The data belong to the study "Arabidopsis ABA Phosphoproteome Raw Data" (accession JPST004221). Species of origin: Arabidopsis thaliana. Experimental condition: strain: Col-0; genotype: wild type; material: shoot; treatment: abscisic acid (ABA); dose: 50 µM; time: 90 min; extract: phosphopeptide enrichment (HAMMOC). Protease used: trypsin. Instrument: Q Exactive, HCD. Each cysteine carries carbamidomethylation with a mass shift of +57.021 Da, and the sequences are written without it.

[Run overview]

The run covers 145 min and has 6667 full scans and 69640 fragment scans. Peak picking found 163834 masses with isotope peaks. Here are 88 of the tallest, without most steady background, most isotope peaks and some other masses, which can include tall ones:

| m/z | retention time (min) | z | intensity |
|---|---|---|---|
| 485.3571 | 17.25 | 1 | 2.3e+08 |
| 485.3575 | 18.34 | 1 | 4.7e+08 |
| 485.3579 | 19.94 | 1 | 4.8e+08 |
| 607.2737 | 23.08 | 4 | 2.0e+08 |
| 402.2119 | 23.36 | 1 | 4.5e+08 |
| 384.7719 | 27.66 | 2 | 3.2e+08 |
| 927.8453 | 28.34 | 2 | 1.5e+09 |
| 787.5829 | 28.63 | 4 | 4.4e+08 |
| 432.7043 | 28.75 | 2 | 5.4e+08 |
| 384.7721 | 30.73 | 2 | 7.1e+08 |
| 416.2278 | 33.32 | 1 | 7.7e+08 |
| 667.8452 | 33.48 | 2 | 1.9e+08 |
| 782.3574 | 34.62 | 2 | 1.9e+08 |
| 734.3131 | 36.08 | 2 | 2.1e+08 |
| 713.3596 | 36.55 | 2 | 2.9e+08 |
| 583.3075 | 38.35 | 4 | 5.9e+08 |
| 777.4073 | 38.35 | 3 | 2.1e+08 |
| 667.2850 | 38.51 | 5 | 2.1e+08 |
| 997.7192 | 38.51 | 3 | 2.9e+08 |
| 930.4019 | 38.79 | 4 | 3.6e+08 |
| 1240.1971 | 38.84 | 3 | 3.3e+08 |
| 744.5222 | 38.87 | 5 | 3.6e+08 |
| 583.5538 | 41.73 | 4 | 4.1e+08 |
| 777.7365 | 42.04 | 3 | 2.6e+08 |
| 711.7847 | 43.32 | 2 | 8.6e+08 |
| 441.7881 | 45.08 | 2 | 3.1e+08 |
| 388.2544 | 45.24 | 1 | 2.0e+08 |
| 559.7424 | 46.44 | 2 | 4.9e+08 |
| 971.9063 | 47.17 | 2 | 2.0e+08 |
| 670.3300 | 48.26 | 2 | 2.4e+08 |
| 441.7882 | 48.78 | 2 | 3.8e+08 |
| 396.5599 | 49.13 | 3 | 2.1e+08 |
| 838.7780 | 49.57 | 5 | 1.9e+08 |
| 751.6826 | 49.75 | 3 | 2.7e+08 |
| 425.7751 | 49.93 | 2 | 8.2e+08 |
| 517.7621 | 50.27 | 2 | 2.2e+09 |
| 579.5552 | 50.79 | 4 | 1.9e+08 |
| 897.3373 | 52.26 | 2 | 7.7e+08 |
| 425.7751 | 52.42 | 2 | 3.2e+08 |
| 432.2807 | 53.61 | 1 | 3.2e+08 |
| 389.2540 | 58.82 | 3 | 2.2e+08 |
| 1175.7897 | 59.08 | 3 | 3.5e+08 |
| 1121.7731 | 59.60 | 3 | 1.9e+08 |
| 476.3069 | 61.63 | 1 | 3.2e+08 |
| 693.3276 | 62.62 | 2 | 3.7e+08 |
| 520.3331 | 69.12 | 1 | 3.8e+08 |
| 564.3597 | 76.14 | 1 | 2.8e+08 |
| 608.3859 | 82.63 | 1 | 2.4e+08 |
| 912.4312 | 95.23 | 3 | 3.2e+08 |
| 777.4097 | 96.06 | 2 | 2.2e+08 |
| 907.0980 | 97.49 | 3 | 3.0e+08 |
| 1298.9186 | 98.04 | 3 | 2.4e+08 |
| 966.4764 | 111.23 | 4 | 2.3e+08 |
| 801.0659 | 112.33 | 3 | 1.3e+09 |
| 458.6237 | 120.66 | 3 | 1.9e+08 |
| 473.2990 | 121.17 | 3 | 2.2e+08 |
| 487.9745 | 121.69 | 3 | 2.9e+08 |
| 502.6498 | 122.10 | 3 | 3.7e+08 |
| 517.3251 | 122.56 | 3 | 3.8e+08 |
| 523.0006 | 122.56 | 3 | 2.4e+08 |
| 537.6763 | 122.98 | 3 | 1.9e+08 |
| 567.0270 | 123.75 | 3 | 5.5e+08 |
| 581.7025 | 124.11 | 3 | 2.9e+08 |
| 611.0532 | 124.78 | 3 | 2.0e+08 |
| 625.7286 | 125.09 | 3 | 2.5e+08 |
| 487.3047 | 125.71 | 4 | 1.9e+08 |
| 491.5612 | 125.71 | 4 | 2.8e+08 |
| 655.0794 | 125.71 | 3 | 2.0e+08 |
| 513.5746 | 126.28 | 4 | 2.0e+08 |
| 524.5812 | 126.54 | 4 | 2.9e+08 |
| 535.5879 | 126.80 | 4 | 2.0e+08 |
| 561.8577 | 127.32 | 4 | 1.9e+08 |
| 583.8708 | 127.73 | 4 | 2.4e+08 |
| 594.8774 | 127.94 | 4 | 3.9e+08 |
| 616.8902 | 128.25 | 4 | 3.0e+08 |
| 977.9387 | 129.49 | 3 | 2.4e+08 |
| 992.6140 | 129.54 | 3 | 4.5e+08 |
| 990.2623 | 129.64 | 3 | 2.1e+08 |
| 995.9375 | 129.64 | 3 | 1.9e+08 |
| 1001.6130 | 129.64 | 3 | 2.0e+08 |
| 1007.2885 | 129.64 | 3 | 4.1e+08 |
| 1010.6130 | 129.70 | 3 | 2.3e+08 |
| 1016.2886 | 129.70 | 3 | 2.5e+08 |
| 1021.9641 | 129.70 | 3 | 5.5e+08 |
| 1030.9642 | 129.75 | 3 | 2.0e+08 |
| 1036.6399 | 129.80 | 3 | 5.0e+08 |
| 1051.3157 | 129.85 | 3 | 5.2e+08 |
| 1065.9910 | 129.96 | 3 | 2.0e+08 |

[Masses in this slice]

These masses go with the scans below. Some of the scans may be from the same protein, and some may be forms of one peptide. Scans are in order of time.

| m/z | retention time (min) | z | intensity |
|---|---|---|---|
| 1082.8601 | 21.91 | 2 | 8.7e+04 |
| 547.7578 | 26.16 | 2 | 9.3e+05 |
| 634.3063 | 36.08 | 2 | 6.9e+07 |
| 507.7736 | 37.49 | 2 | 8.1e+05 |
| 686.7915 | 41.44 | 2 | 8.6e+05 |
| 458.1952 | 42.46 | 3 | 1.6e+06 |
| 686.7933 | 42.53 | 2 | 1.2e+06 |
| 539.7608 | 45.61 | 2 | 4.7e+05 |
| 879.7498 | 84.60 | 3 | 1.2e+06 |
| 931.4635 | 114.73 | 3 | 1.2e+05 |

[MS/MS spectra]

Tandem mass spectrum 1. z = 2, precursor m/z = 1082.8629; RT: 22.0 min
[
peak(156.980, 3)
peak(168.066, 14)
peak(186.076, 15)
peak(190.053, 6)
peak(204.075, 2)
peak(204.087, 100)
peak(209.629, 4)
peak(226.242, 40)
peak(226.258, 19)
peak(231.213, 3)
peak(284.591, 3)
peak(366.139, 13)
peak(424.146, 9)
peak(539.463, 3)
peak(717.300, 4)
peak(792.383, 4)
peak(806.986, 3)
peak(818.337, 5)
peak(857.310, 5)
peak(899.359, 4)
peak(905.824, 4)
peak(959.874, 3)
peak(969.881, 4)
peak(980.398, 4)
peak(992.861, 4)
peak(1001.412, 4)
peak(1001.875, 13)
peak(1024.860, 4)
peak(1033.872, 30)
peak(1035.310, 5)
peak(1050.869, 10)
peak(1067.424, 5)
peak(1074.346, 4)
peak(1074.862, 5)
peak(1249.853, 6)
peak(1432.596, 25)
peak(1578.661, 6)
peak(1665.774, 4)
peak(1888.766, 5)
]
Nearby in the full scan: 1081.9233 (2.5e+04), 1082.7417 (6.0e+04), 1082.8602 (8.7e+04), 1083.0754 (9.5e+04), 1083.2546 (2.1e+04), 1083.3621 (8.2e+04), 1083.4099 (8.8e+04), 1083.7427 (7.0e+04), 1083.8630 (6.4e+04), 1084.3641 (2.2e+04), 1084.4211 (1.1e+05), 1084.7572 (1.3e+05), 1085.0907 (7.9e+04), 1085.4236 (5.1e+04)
Shortlist: unidentified

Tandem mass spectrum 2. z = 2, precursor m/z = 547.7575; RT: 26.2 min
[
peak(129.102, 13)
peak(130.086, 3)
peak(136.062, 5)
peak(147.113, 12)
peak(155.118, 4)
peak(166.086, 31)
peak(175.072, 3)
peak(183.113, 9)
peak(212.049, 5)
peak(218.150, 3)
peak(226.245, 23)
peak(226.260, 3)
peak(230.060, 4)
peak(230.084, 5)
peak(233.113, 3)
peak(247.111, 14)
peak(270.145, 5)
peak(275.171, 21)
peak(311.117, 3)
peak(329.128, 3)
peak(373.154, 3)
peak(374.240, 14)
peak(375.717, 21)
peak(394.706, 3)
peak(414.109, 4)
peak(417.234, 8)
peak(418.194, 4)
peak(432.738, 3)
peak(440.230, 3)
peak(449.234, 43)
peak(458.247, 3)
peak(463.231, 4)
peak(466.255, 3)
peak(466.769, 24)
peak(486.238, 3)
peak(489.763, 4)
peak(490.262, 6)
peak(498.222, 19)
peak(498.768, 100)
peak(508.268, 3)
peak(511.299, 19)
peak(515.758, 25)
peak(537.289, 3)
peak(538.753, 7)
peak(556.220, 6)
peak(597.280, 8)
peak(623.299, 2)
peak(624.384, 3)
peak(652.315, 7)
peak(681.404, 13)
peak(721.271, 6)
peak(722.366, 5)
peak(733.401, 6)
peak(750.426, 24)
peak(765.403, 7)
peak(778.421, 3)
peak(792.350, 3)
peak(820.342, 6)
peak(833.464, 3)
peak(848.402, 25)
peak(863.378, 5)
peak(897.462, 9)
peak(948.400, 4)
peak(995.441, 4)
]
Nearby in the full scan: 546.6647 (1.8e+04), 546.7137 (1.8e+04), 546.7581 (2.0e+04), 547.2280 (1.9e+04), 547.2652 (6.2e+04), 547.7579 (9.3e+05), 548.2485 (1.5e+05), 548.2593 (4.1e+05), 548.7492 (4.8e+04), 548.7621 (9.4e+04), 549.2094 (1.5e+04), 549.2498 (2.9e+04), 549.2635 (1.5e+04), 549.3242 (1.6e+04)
Shortlist:
1) VM(ox)S(ph)GIHVGAK: 99%
Protein: Uncharacterized protein At1g66480 (At1g66480, Q6NLC8)
Annotation: p-H3PO4^2 = 498.768 | y9-H3PO4^2 = 449.234 | y8 = 848.402 | p-CH4SO^2 = 515.758 | y8-H3PO4 = 750.426 | y3 = 275.171 | y8-H3PO4^2 = 375.717 | y5 = 511.299 | y9^2 = 498.222 | b2 = 247.111 | y4 = 374.240 | y7 = 681.404 | y1-H2O = 129.102 | y1 = 147.113 | y9-H3PO4 = 897.462 | b2-CH4SO = 183.113 | p-H2O^2 = 538.753 | b7 = 820.342 | b6 = 721.271 | b7-H3PO4 = 722.366 | b9 = 948.400 | y9 = 995.441 | b3 = 414.109 | y2 = 218.150 | y1-NH3 = 130.086 | b4-H3PO4 = 373.154 | y6 = 624.384 | a7 = 792.350 | b5-H3PO4 = 486.238 | b6-H3PO4 = 623.299

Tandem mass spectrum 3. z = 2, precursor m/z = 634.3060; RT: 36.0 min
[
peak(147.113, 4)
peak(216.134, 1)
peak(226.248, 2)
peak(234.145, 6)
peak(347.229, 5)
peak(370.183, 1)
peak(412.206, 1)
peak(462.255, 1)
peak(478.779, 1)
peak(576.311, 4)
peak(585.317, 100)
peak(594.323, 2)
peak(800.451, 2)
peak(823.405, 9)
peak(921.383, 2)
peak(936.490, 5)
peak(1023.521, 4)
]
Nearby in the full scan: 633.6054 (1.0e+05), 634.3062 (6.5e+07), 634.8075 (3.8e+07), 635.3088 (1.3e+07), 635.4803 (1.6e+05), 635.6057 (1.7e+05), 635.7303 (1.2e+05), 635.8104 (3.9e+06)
Shortlist:
1) S(ph)GSRPQLDLSK: 60%
2) SGS(ph)RPQLDLSK: 40%
Protein: Pantothenate kinase 2 (PANK2, Q8L5Y9)
Annotation, taking the likeliest candidate: p-H3PO4^2 = 585.317 | b8-H3PO4 = 823.405 | y2 = 234.145 | b9-H3PO4 = 936.490 | y3 = 347.229 | y1 = 147.113 | b10-H3PO4 = 1023.521 | y7 = 800.451 | b8 = 921.383 | y2-H2O = 216.134 | b4-H3PO4 = 370.183 | b8-H3PO4^2 = 412.206 | y8^2 = 478.779 | y4 = 462.255

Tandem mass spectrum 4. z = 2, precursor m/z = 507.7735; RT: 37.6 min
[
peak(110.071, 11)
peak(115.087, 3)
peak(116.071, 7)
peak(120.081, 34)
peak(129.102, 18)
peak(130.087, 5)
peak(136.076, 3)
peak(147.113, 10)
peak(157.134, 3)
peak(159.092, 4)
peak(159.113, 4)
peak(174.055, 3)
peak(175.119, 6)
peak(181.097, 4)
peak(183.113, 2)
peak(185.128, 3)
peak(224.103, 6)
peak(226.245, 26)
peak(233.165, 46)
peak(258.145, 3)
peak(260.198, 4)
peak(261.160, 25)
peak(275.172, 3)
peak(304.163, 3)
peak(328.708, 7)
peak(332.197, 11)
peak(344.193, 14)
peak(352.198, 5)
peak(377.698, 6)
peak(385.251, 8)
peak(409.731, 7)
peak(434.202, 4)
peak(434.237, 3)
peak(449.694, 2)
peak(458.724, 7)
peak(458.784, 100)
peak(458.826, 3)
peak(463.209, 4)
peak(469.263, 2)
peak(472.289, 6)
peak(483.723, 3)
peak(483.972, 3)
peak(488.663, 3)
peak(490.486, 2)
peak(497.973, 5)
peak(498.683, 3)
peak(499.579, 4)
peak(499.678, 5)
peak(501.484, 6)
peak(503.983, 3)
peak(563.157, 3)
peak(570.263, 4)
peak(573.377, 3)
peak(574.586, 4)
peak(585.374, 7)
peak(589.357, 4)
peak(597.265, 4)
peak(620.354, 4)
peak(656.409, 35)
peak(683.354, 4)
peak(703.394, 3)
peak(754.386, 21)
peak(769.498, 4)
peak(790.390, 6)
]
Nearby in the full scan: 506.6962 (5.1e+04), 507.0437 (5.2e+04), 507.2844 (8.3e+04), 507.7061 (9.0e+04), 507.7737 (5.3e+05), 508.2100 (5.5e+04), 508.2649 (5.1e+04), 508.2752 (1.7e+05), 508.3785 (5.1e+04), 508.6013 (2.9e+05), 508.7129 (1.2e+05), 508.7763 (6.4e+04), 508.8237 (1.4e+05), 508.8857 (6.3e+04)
Shortlist:
1) FLALKS(ph)QK: 99%
Protein: Uncharacterized protein At4g24370 (PROS, Q9STV7)
Annotation: p-H3PO4^2 = 458.784 | a2 = 233.165 | y6-H3PO4 = 656.409 | immonium F = 120.081 | b2 = 261.160 | y6 = 754.386 | y1-H2O = 129.102 | y3-H3PO4 = 344.193 | b3 = 332.197 | y1 = 147.113 | y7-H3PO4^2 = 385.251 | y6-H3PO4^2 = 328.708 | y5-H3PO4 = 585.374 | y6^2 = 377.698 | y4-H3PO4 = 472.289 | y1-NH3 = 130.087 | y5 = 683.354 | y7-H3PO4 = 769.498 | y4 = 570.263 | internal LA-CO = 157.134 | y2 = 275.172 | b5 = 573.377 | internal LA = 185.128 | y2-NH3 = 258.145 | y7^2 = 434.237

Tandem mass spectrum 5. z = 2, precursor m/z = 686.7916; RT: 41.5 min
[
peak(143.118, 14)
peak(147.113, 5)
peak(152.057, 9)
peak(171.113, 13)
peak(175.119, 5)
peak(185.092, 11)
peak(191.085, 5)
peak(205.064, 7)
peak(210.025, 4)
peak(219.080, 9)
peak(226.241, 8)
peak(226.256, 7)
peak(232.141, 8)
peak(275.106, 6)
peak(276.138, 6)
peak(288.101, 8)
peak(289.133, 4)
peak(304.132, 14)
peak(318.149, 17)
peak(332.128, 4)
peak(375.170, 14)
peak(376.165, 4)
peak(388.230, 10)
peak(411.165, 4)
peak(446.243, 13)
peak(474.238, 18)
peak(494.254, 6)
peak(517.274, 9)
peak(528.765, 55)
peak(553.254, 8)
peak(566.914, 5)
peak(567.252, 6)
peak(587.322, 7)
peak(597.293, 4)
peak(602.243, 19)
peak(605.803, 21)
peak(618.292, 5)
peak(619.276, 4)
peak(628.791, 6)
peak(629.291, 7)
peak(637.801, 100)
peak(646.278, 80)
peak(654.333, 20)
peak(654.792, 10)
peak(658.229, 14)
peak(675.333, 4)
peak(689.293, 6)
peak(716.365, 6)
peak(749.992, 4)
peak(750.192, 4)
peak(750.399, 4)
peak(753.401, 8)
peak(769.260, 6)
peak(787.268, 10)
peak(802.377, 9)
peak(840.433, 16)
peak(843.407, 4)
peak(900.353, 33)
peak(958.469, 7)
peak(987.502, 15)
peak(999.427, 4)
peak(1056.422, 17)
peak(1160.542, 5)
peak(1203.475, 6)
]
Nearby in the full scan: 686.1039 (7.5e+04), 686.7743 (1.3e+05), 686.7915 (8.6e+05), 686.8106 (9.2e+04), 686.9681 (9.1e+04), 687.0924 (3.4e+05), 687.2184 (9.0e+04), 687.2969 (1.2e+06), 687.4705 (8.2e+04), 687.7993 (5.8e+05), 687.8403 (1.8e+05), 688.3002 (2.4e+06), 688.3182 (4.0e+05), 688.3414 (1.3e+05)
Shortlist:
1) M(ox)AS(ph)FSVHEGVGR: 99%
Protein: hypothetical protein (AT9943_LOCUS22700, A0A7G2FHQ5)
Annotation: p-H3PO4^2 = 637.801 | y10-H3PO4^2 = 528.765 | y6 = 654.333 | y8 = 840.433 | y9 = 987.502 | y4 = 388.230 | p-CH4SO^2 = 654.792 | y5 = 517.274 | b2 = 219.080 | b3-H3PO4 = 288.101 | y7 = 753.401 | y2 = 232.141 | y9^2 = 494.254 | y1 = 175.119 | a2 = 191.085

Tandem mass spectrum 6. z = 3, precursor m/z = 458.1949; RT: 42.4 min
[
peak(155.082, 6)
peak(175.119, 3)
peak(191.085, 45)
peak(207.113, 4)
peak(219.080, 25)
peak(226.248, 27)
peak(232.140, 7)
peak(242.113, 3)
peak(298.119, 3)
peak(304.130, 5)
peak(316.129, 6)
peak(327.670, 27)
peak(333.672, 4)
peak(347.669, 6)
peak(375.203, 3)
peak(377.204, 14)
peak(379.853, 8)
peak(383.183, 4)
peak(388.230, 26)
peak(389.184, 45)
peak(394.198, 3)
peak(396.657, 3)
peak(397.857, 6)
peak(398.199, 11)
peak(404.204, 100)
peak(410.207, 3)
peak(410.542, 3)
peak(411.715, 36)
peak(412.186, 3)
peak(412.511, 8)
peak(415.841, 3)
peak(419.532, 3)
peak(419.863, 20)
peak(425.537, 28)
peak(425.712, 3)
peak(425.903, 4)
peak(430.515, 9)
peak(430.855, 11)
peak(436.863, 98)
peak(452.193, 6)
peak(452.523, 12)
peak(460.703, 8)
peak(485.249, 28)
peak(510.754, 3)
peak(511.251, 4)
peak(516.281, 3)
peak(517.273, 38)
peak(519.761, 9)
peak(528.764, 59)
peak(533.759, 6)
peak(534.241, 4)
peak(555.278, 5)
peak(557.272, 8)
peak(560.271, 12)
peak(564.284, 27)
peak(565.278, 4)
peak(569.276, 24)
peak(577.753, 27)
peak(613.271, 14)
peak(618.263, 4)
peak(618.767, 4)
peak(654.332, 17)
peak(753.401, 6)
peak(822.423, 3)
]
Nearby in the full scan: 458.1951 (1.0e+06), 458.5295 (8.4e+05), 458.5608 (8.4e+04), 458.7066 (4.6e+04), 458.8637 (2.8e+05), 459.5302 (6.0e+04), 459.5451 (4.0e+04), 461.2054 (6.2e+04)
Same neutral mass as scan 5, at another charge. A modification may sit on another residue here, which would move the fragments between the two sites. The peaks in common include that scan's b2, y1, y2, y4, y5, y6 and y7.
Shortlist:
1) M(ox)ASFS(ph)VHEGVGR: 99%
Protein: hypothetical protein (AT9943_LOCUS22700, A0A7G2FHQ5)
Annotation: p-CH4SO^3 = 436.863 | y10-H3PO4^2 = 528.764 | a2 = 191.085 | b4-CH4SO = 389.184 | y5 = 517.273 | y8-H3PO4^2 = 411.715 | p-H3PO4^3 = 425.537 | y9-H3PO4^2 = 485.249 | y11-H3PO4^2 = 564.284 | y6^2 = 327.670 | y10^2 = 577.753 | y4 = 388.230 | b2 = 219.080 | y6 = 654.332 | y11^2 = 613.271 | y7^2 = 377.204 | p-NH3^3 = 452.523 | y8^2 = 460.703 | y2 = 232.140 | b2-CH4SO = 155.082 | y7 = 753.401 | p-H2O^3 = 452.193 | y9^2 = 534.241 | y8-H3PO4 = 822.423 | y1 = 175.119 | b3-CH4SO = 242.113

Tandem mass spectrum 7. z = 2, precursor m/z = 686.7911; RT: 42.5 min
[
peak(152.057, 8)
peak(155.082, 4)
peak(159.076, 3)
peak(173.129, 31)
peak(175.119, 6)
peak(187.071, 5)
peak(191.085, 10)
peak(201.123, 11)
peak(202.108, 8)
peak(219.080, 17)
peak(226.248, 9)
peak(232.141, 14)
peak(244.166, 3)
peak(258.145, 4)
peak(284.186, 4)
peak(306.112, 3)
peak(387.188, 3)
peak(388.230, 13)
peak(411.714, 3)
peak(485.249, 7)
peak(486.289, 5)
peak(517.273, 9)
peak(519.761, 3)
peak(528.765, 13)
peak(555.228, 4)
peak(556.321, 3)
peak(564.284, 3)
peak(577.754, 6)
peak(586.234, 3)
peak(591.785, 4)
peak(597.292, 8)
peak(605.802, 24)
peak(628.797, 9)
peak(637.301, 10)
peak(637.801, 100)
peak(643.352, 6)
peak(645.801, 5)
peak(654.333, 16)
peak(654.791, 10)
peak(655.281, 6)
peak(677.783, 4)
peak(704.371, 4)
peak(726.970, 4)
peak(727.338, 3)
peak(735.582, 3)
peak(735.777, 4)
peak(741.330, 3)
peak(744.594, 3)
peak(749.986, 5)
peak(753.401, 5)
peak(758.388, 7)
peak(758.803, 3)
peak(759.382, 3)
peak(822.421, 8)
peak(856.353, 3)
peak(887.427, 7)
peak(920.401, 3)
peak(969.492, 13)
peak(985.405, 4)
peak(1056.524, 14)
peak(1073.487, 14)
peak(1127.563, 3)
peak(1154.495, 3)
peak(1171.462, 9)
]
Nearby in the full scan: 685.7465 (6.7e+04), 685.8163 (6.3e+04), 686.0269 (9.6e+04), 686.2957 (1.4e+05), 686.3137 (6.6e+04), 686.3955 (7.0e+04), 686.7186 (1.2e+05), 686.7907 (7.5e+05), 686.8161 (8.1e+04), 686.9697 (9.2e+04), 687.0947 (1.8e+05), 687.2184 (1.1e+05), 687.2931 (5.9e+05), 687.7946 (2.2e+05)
Same precursor as scan 5. A modification may sit on another residue here, which would move the fragments between the two sites. Shared peaks include scan 5's b2, y1, y2, y4, y5, y6 and y7.
Shortlist:
1) M(ox)ASFS(ph)VHEGVGR: 99%
Protein: hypothetical protein (AT9943_LOCUS22700, A0A7G2FHQ5)
Annotation: p-H3PO4^2 = 637.801 | b2 = 219.080 | y6 = 654.333 | y2 = 232.141 | y10-H3PO4 = 1056.524 | y10-H3PO4^2 = 528.765 | y4 = 388.230 | y9-H3PO4 = 969.492 | a2 = 191.085 | y6-NH3 = 637.301 | p-CH4SO^2 = 654.791 | y5 = 517.273 | y8-H3PO4 = 822.421 | y9-H3PO4^2 = 485.249 | y1 = 175.119 | y10^2 = 577.754 | y7 = 753.401 | internal EG = 187.071 | p-H2O^2 = 677.783 | b2-CH4SO = 155.082 | y11-H3PO4 = 1127.563 | y8-H3PO4^2 = 411.714 | y8 = 920.401 | b3 = 306.112 | y10 = 1154.495 | internal AS = 159.076 | y11-H3PO4^2 = 564.284

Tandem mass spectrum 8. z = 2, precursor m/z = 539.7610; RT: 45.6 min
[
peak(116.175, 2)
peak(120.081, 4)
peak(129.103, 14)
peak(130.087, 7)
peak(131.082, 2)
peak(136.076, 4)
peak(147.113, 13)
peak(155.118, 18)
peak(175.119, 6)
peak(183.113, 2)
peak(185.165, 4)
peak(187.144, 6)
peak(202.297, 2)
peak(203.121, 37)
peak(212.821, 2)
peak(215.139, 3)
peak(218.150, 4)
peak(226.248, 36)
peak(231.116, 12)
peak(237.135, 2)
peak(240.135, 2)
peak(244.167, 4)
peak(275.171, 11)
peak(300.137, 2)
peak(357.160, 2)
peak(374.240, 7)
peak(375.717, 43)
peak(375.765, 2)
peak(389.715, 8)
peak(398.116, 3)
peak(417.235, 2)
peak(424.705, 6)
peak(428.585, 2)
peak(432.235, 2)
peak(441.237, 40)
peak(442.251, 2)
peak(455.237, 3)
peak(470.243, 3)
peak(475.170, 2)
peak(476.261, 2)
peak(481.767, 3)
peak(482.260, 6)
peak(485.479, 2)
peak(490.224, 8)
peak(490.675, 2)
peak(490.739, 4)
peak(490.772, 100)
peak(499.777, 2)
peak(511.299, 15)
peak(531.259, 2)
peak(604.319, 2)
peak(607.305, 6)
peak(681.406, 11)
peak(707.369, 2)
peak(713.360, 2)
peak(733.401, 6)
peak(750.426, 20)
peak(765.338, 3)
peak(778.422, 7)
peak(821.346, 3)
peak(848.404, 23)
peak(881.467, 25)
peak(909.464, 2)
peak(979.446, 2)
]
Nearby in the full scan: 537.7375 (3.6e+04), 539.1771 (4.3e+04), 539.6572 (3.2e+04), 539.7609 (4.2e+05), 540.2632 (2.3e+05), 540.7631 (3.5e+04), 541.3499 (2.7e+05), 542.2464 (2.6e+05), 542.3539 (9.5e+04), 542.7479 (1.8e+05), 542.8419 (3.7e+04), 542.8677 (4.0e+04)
Compared with scan 2, the neutral mass is about 15.99 Da lighter. Shared peaks include scan 2's y1, y2, y3, y4, y5, y7 and y8. Shifted by that mass, divided by the ion's charge: scan 2's b2 to 231.116, b3 to 398.116, y9 to 979.446, y9^2 to 490.224.
Shortlist:
1) VMS(ph)GIHVGAK: 99%
Protein: Uncharacterized protein At1g66480 (At1g66480, Q6NLC8)
Annotation: p-H3PO4^2 = 490.772 | y8-H3PO4^2 = 375.717 | y9-H3PO4^2 = 441.237 | a2 = 203.121 | y9-H3PO4 = 881.467 | y8 = 848.404 | y8-H3PO4 = 750.426 | y5 = 511.299 | y1-H2O = 129.103 | y1 = 147.113 | b2 = 231.116 | y3 = 275.171 | y7 = 681.406 | y9^2 = 490.224 | y4 = 374.240 | y1-NH3 = 130.087 | b6-H3PO4 = 607.305 | y8^2 = 424.705 | y2 = 218.150 | b3 = 398.116 | b5-H3PO4 = 470.243 | b3-H3PO4 = 300.137 | y9 = 979.446 | b4-H3PO4 = 357.160 | internal S(ph)GIH = 475.170 | internal HV = 237.135

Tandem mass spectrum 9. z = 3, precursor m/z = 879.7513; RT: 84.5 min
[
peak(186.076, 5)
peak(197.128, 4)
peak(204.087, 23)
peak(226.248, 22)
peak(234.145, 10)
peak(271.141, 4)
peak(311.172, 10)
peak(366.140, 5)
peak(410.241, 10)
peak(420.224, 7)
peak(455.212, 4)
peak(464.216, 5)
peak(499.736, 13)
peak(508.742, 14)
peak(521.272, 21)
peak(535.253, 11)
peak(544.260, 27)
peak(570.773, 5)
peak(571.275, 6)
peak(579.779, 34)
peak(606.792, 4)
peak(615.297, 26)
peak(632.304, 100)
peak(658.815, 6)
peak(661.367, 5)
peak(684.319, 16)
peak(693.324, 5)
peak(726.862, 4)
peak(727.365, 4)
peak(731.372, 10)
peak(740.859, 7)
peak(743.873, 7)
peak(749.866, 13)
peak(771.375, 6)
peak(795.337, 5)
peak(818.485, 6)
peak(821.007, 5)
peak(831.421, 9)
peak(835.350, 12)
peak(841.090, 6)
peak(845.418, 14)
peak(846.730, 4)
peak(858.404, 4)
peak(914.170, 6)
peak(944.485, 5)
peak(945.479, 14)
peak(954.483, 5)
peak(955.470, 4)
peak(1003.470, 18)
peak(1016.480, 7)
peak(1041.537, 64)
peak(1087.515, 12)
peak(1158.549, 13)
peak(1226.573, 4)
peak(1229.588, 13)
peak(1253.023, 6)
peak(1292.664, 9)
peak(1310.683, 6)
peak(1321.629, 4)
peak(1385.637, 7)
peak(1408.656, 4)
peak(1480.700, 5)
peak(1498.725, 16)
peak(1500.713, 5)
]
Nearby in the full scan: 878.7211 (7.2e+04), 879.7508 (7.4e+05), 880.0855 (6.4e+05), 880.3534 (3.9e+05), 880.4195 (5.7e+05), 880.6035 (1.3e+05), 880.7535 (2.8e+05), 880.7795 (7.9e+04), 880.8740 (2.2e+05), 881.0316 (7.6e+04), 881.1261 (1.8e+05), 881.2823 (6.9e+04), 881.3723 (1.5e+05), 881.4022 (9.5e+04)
Shortlist:
1) SSNRPSAASSAAAASS(ph)LPVNVPDWSK: 95%
2) SSNRPSAASSAAAAS(ph)SLPVNVPDWSK: 5%
Protein: hypothetical protein (AT9943_LOCUS22700, A0A7G2FHQ5)
Annotation, taking the likeliest candidate: y5 = 632.304 | y9 = 1041.537 | b13^2 = 579.779 | b12^2 = 544.260 | b14^2 = 615.297 | y9^2 = 521.272 | b21^2 = 1003.470 | b17-H3PO4 = 1498.725 | y7 = 845.418 | b11^2 = 508.742 | b11-H2O^2 = 499.736 | b14 = 1229.588 | b13 = 1158.549 | b17-H3PO4^2 = 749.866 | b12 = 1087.515 | y4 = 535.253 | internal PVN = 311.172 | internal PVNV = 410.241 | y2 = 234.145 | y6 = 731.372 | b16-H3PO4 = 1385.637 | y3 = 420.224 | b11 = 1016.480 | b15^2 = 658.815 | y12-H3PO4 = 1310.683 | b8 = 771.375 | b13-H2O^2+i = 571.275 | b16-H3PO4^2 = 693.324 | b13-H2O^2 = 570.773 | b21-H3PO4^2 = 954.483 | b10-H2O^2 = 464.216 | y8 = 944.485 | y12 = 1408.656 | internal PV = 197.128 | b9 = 858.404 | y11 = 1321.629

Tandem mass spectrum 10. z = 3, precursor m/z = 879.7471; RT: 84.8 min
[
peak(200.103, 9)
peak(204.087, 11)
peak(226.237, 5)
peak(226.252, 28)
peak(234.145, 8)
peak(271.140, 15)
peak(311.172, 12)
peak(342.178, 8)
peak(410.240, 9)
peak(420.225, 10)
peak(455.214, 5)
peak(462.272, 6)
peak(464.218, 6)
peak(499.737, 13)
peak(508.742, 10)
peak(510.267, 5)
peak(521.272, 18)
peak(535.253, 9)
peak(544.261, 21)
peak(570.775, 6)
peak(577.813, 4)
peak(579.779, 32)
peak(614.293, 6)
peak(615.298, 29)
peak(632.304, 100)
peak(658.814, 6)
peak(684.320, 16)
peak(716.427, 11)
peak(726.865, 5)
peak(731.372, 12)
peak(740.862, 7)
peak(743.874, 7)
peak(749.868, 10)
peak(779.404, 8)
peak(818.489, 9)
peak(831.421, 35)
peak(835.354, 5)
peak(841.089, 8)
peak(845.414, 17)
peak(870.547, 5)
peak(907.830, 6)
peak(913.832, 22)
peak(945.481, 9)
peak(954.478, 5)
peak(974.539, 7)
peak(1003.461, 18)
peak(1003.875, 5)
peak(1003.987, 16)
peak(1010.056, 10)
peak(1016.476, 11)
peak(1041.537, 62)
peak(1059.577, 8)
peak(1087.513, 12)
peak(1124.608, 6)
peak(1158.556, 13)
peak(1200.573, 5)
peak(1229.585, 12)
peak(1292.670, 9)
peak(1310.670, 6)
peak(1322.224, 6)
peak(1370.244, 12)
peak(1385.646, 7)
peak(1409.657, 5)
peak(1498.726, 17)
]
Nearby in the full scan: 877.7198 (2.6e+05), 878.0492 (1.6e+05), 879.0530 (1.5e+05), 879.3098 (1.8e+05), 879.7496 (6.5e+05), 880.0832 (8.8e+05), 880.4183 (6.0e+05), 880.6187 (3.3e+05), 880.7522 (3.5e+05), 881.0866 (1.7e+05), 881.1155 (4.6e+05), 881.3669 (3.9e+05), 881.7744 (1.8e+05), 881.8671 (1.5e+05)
The same precursor as scan 9 and at about the same time. Recurring here: that scan's y2, y3, y4, y5, y6, y7, y9 and y9^2.
Shortlist:
1) SSNRPSAASSAAAASS(ph)LPVNVPDWSK: 85%
2) SSNRPSAASSAAAAS(ph)SLPVNVPDWSK: 15%
Protein: hypothetical protein (AT9943_LOCUS22700, A0A7G2FHQ5)
Annotation, taking the likeliest candidate: y5 = 632.304 | y9 = 1041.537 | b13^2 = 579.779 | b14^2 = 615.298 | b12^2 = 544.261 | y9^2 = 521.272 | b17-H3PO4 = 1498.726 | y7 = 845.414 | b11-H2O^2 = 499.737 | b13 = 1158.556 | internal PVN = 311.172 | b14 = 1229.585 | y6 = 731.372 | b12 = 1087.513 | b11 = 1016.476 | b17-H3PO4^2 = 749.868 | b11^2 = 508.742 | y3 = 420.225 | internal PVNV = 410.240 | y4 = 535.253 | y2 = 234.145 | b16-H3PO4 = 1385.646 | y12-H3PO4 = 1310.670 | b13-H2O^2 = 570.775 | y5-H2O = 614.293 | b15^2 = 658.814 | b10-H2O^2 = 464.218 | b21-H3PO4^2 = 954.478 | y10^2 = 577.813

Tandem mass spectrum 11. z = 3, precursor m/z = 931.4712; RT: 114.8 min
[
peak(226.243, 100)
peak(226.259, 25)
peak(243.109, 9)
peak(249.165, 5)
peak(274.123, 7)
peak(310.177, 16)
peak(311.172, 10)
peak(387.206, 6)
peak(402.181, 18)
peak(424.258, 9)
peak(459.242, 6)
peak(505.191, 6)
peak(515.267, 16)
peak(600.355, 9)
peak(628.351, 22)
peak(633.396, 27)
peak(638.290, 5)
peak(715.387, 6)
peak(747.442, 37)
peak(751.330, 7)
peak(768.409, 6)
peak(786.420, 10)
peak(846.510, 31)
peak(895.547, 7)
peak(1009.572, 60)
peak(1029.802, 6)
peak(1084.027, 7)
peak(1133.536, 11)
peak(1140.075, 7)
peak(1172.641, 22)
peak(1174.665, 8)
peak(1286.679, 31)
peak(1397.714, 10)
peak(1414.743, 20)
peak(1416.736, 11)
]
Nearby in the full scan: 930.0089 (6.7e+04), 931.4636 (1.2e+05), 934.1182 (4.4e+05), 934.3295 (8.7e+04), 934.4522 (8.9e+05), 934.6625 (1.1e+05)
Shortlist:
1) GAICLLSAGSSDFVQNYYVNPLLYK: 99%
Protein: GDSL esterase/lipase APG (APG, Q9LU14)
Annotation: y8 = 1009.572 | y6 = 747.442 | y10 = 1286.679 | y7 = 846.510 | y5 = 633.396 | b6 = 628.351 | y9 = 1172.641 | y11 = 1414.743 | b4 = 402.181 | y2 = 310.177 | b5 = 515.267 | b8 = 786.420 | internal VNP = 311.172 | y11-NH3 = 1397.714 | internal VNPL = 424.258 | internal QN = 243.109 | a6 = 600.355 | internal IC = 274.123 | b7 = 715.387 | b8-H2O = 768.409 | internal ICL = 387.206

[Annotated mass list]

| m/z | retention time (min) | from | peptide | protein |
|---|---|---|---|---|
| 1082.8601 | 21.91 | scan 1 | unassigned | - |
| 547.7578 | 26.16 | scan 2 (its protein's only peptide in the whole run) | VM(ox)S(ph)GIHVGAK | At1g66480 (rests on one peptide) |
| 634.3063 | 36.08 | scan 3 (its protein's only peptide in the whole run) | S(ph)GSRPQLDLSK (site uncertain) | PANK2 (rests on one peptide) |
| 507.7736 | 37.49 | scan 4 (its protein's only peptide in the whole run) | FLALKS(ph)QK | PROS (rests on one peptide) |
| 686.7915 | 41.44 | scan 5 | M(ox)AS(ph)FSVHEGVGR | hypothetical protein (A0A7G2FHQ5) |
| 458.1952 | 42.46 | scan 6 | M(ox)ASFS(ph)VHEGVGR | hypothetical protein (A0A7G2FHQ5) |
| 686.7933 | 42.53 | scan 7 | M(ox)ASFS(ph)VHEGVGR | hypothetical protein (A0A7G2FHQ5) |
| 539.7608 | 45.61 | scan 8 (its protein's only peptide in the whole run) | VMS(ph)GIHVGAK | At1g66480 (rests on one peptide) |
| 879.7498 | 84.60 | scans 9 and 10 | SSNRPSAASSAAAASS(ph)LPVNVPDWSK (site uncertain) | hypothetical protein (A0A7G2FHQ5) |
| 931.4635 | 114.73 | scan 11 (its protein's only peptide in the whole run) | GAICLLSAGSSDFVQNYYVNPLLYK | APG (rests on one peptide) |

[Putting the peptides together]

- Scans 5, 6, 7, 9 and 10: 2 peptides of hypothetical protein (AT9943_LOCUS22700, A0A7G2FHQ5). These scans cover residues 63-88 and 130-141 of its 183 residues.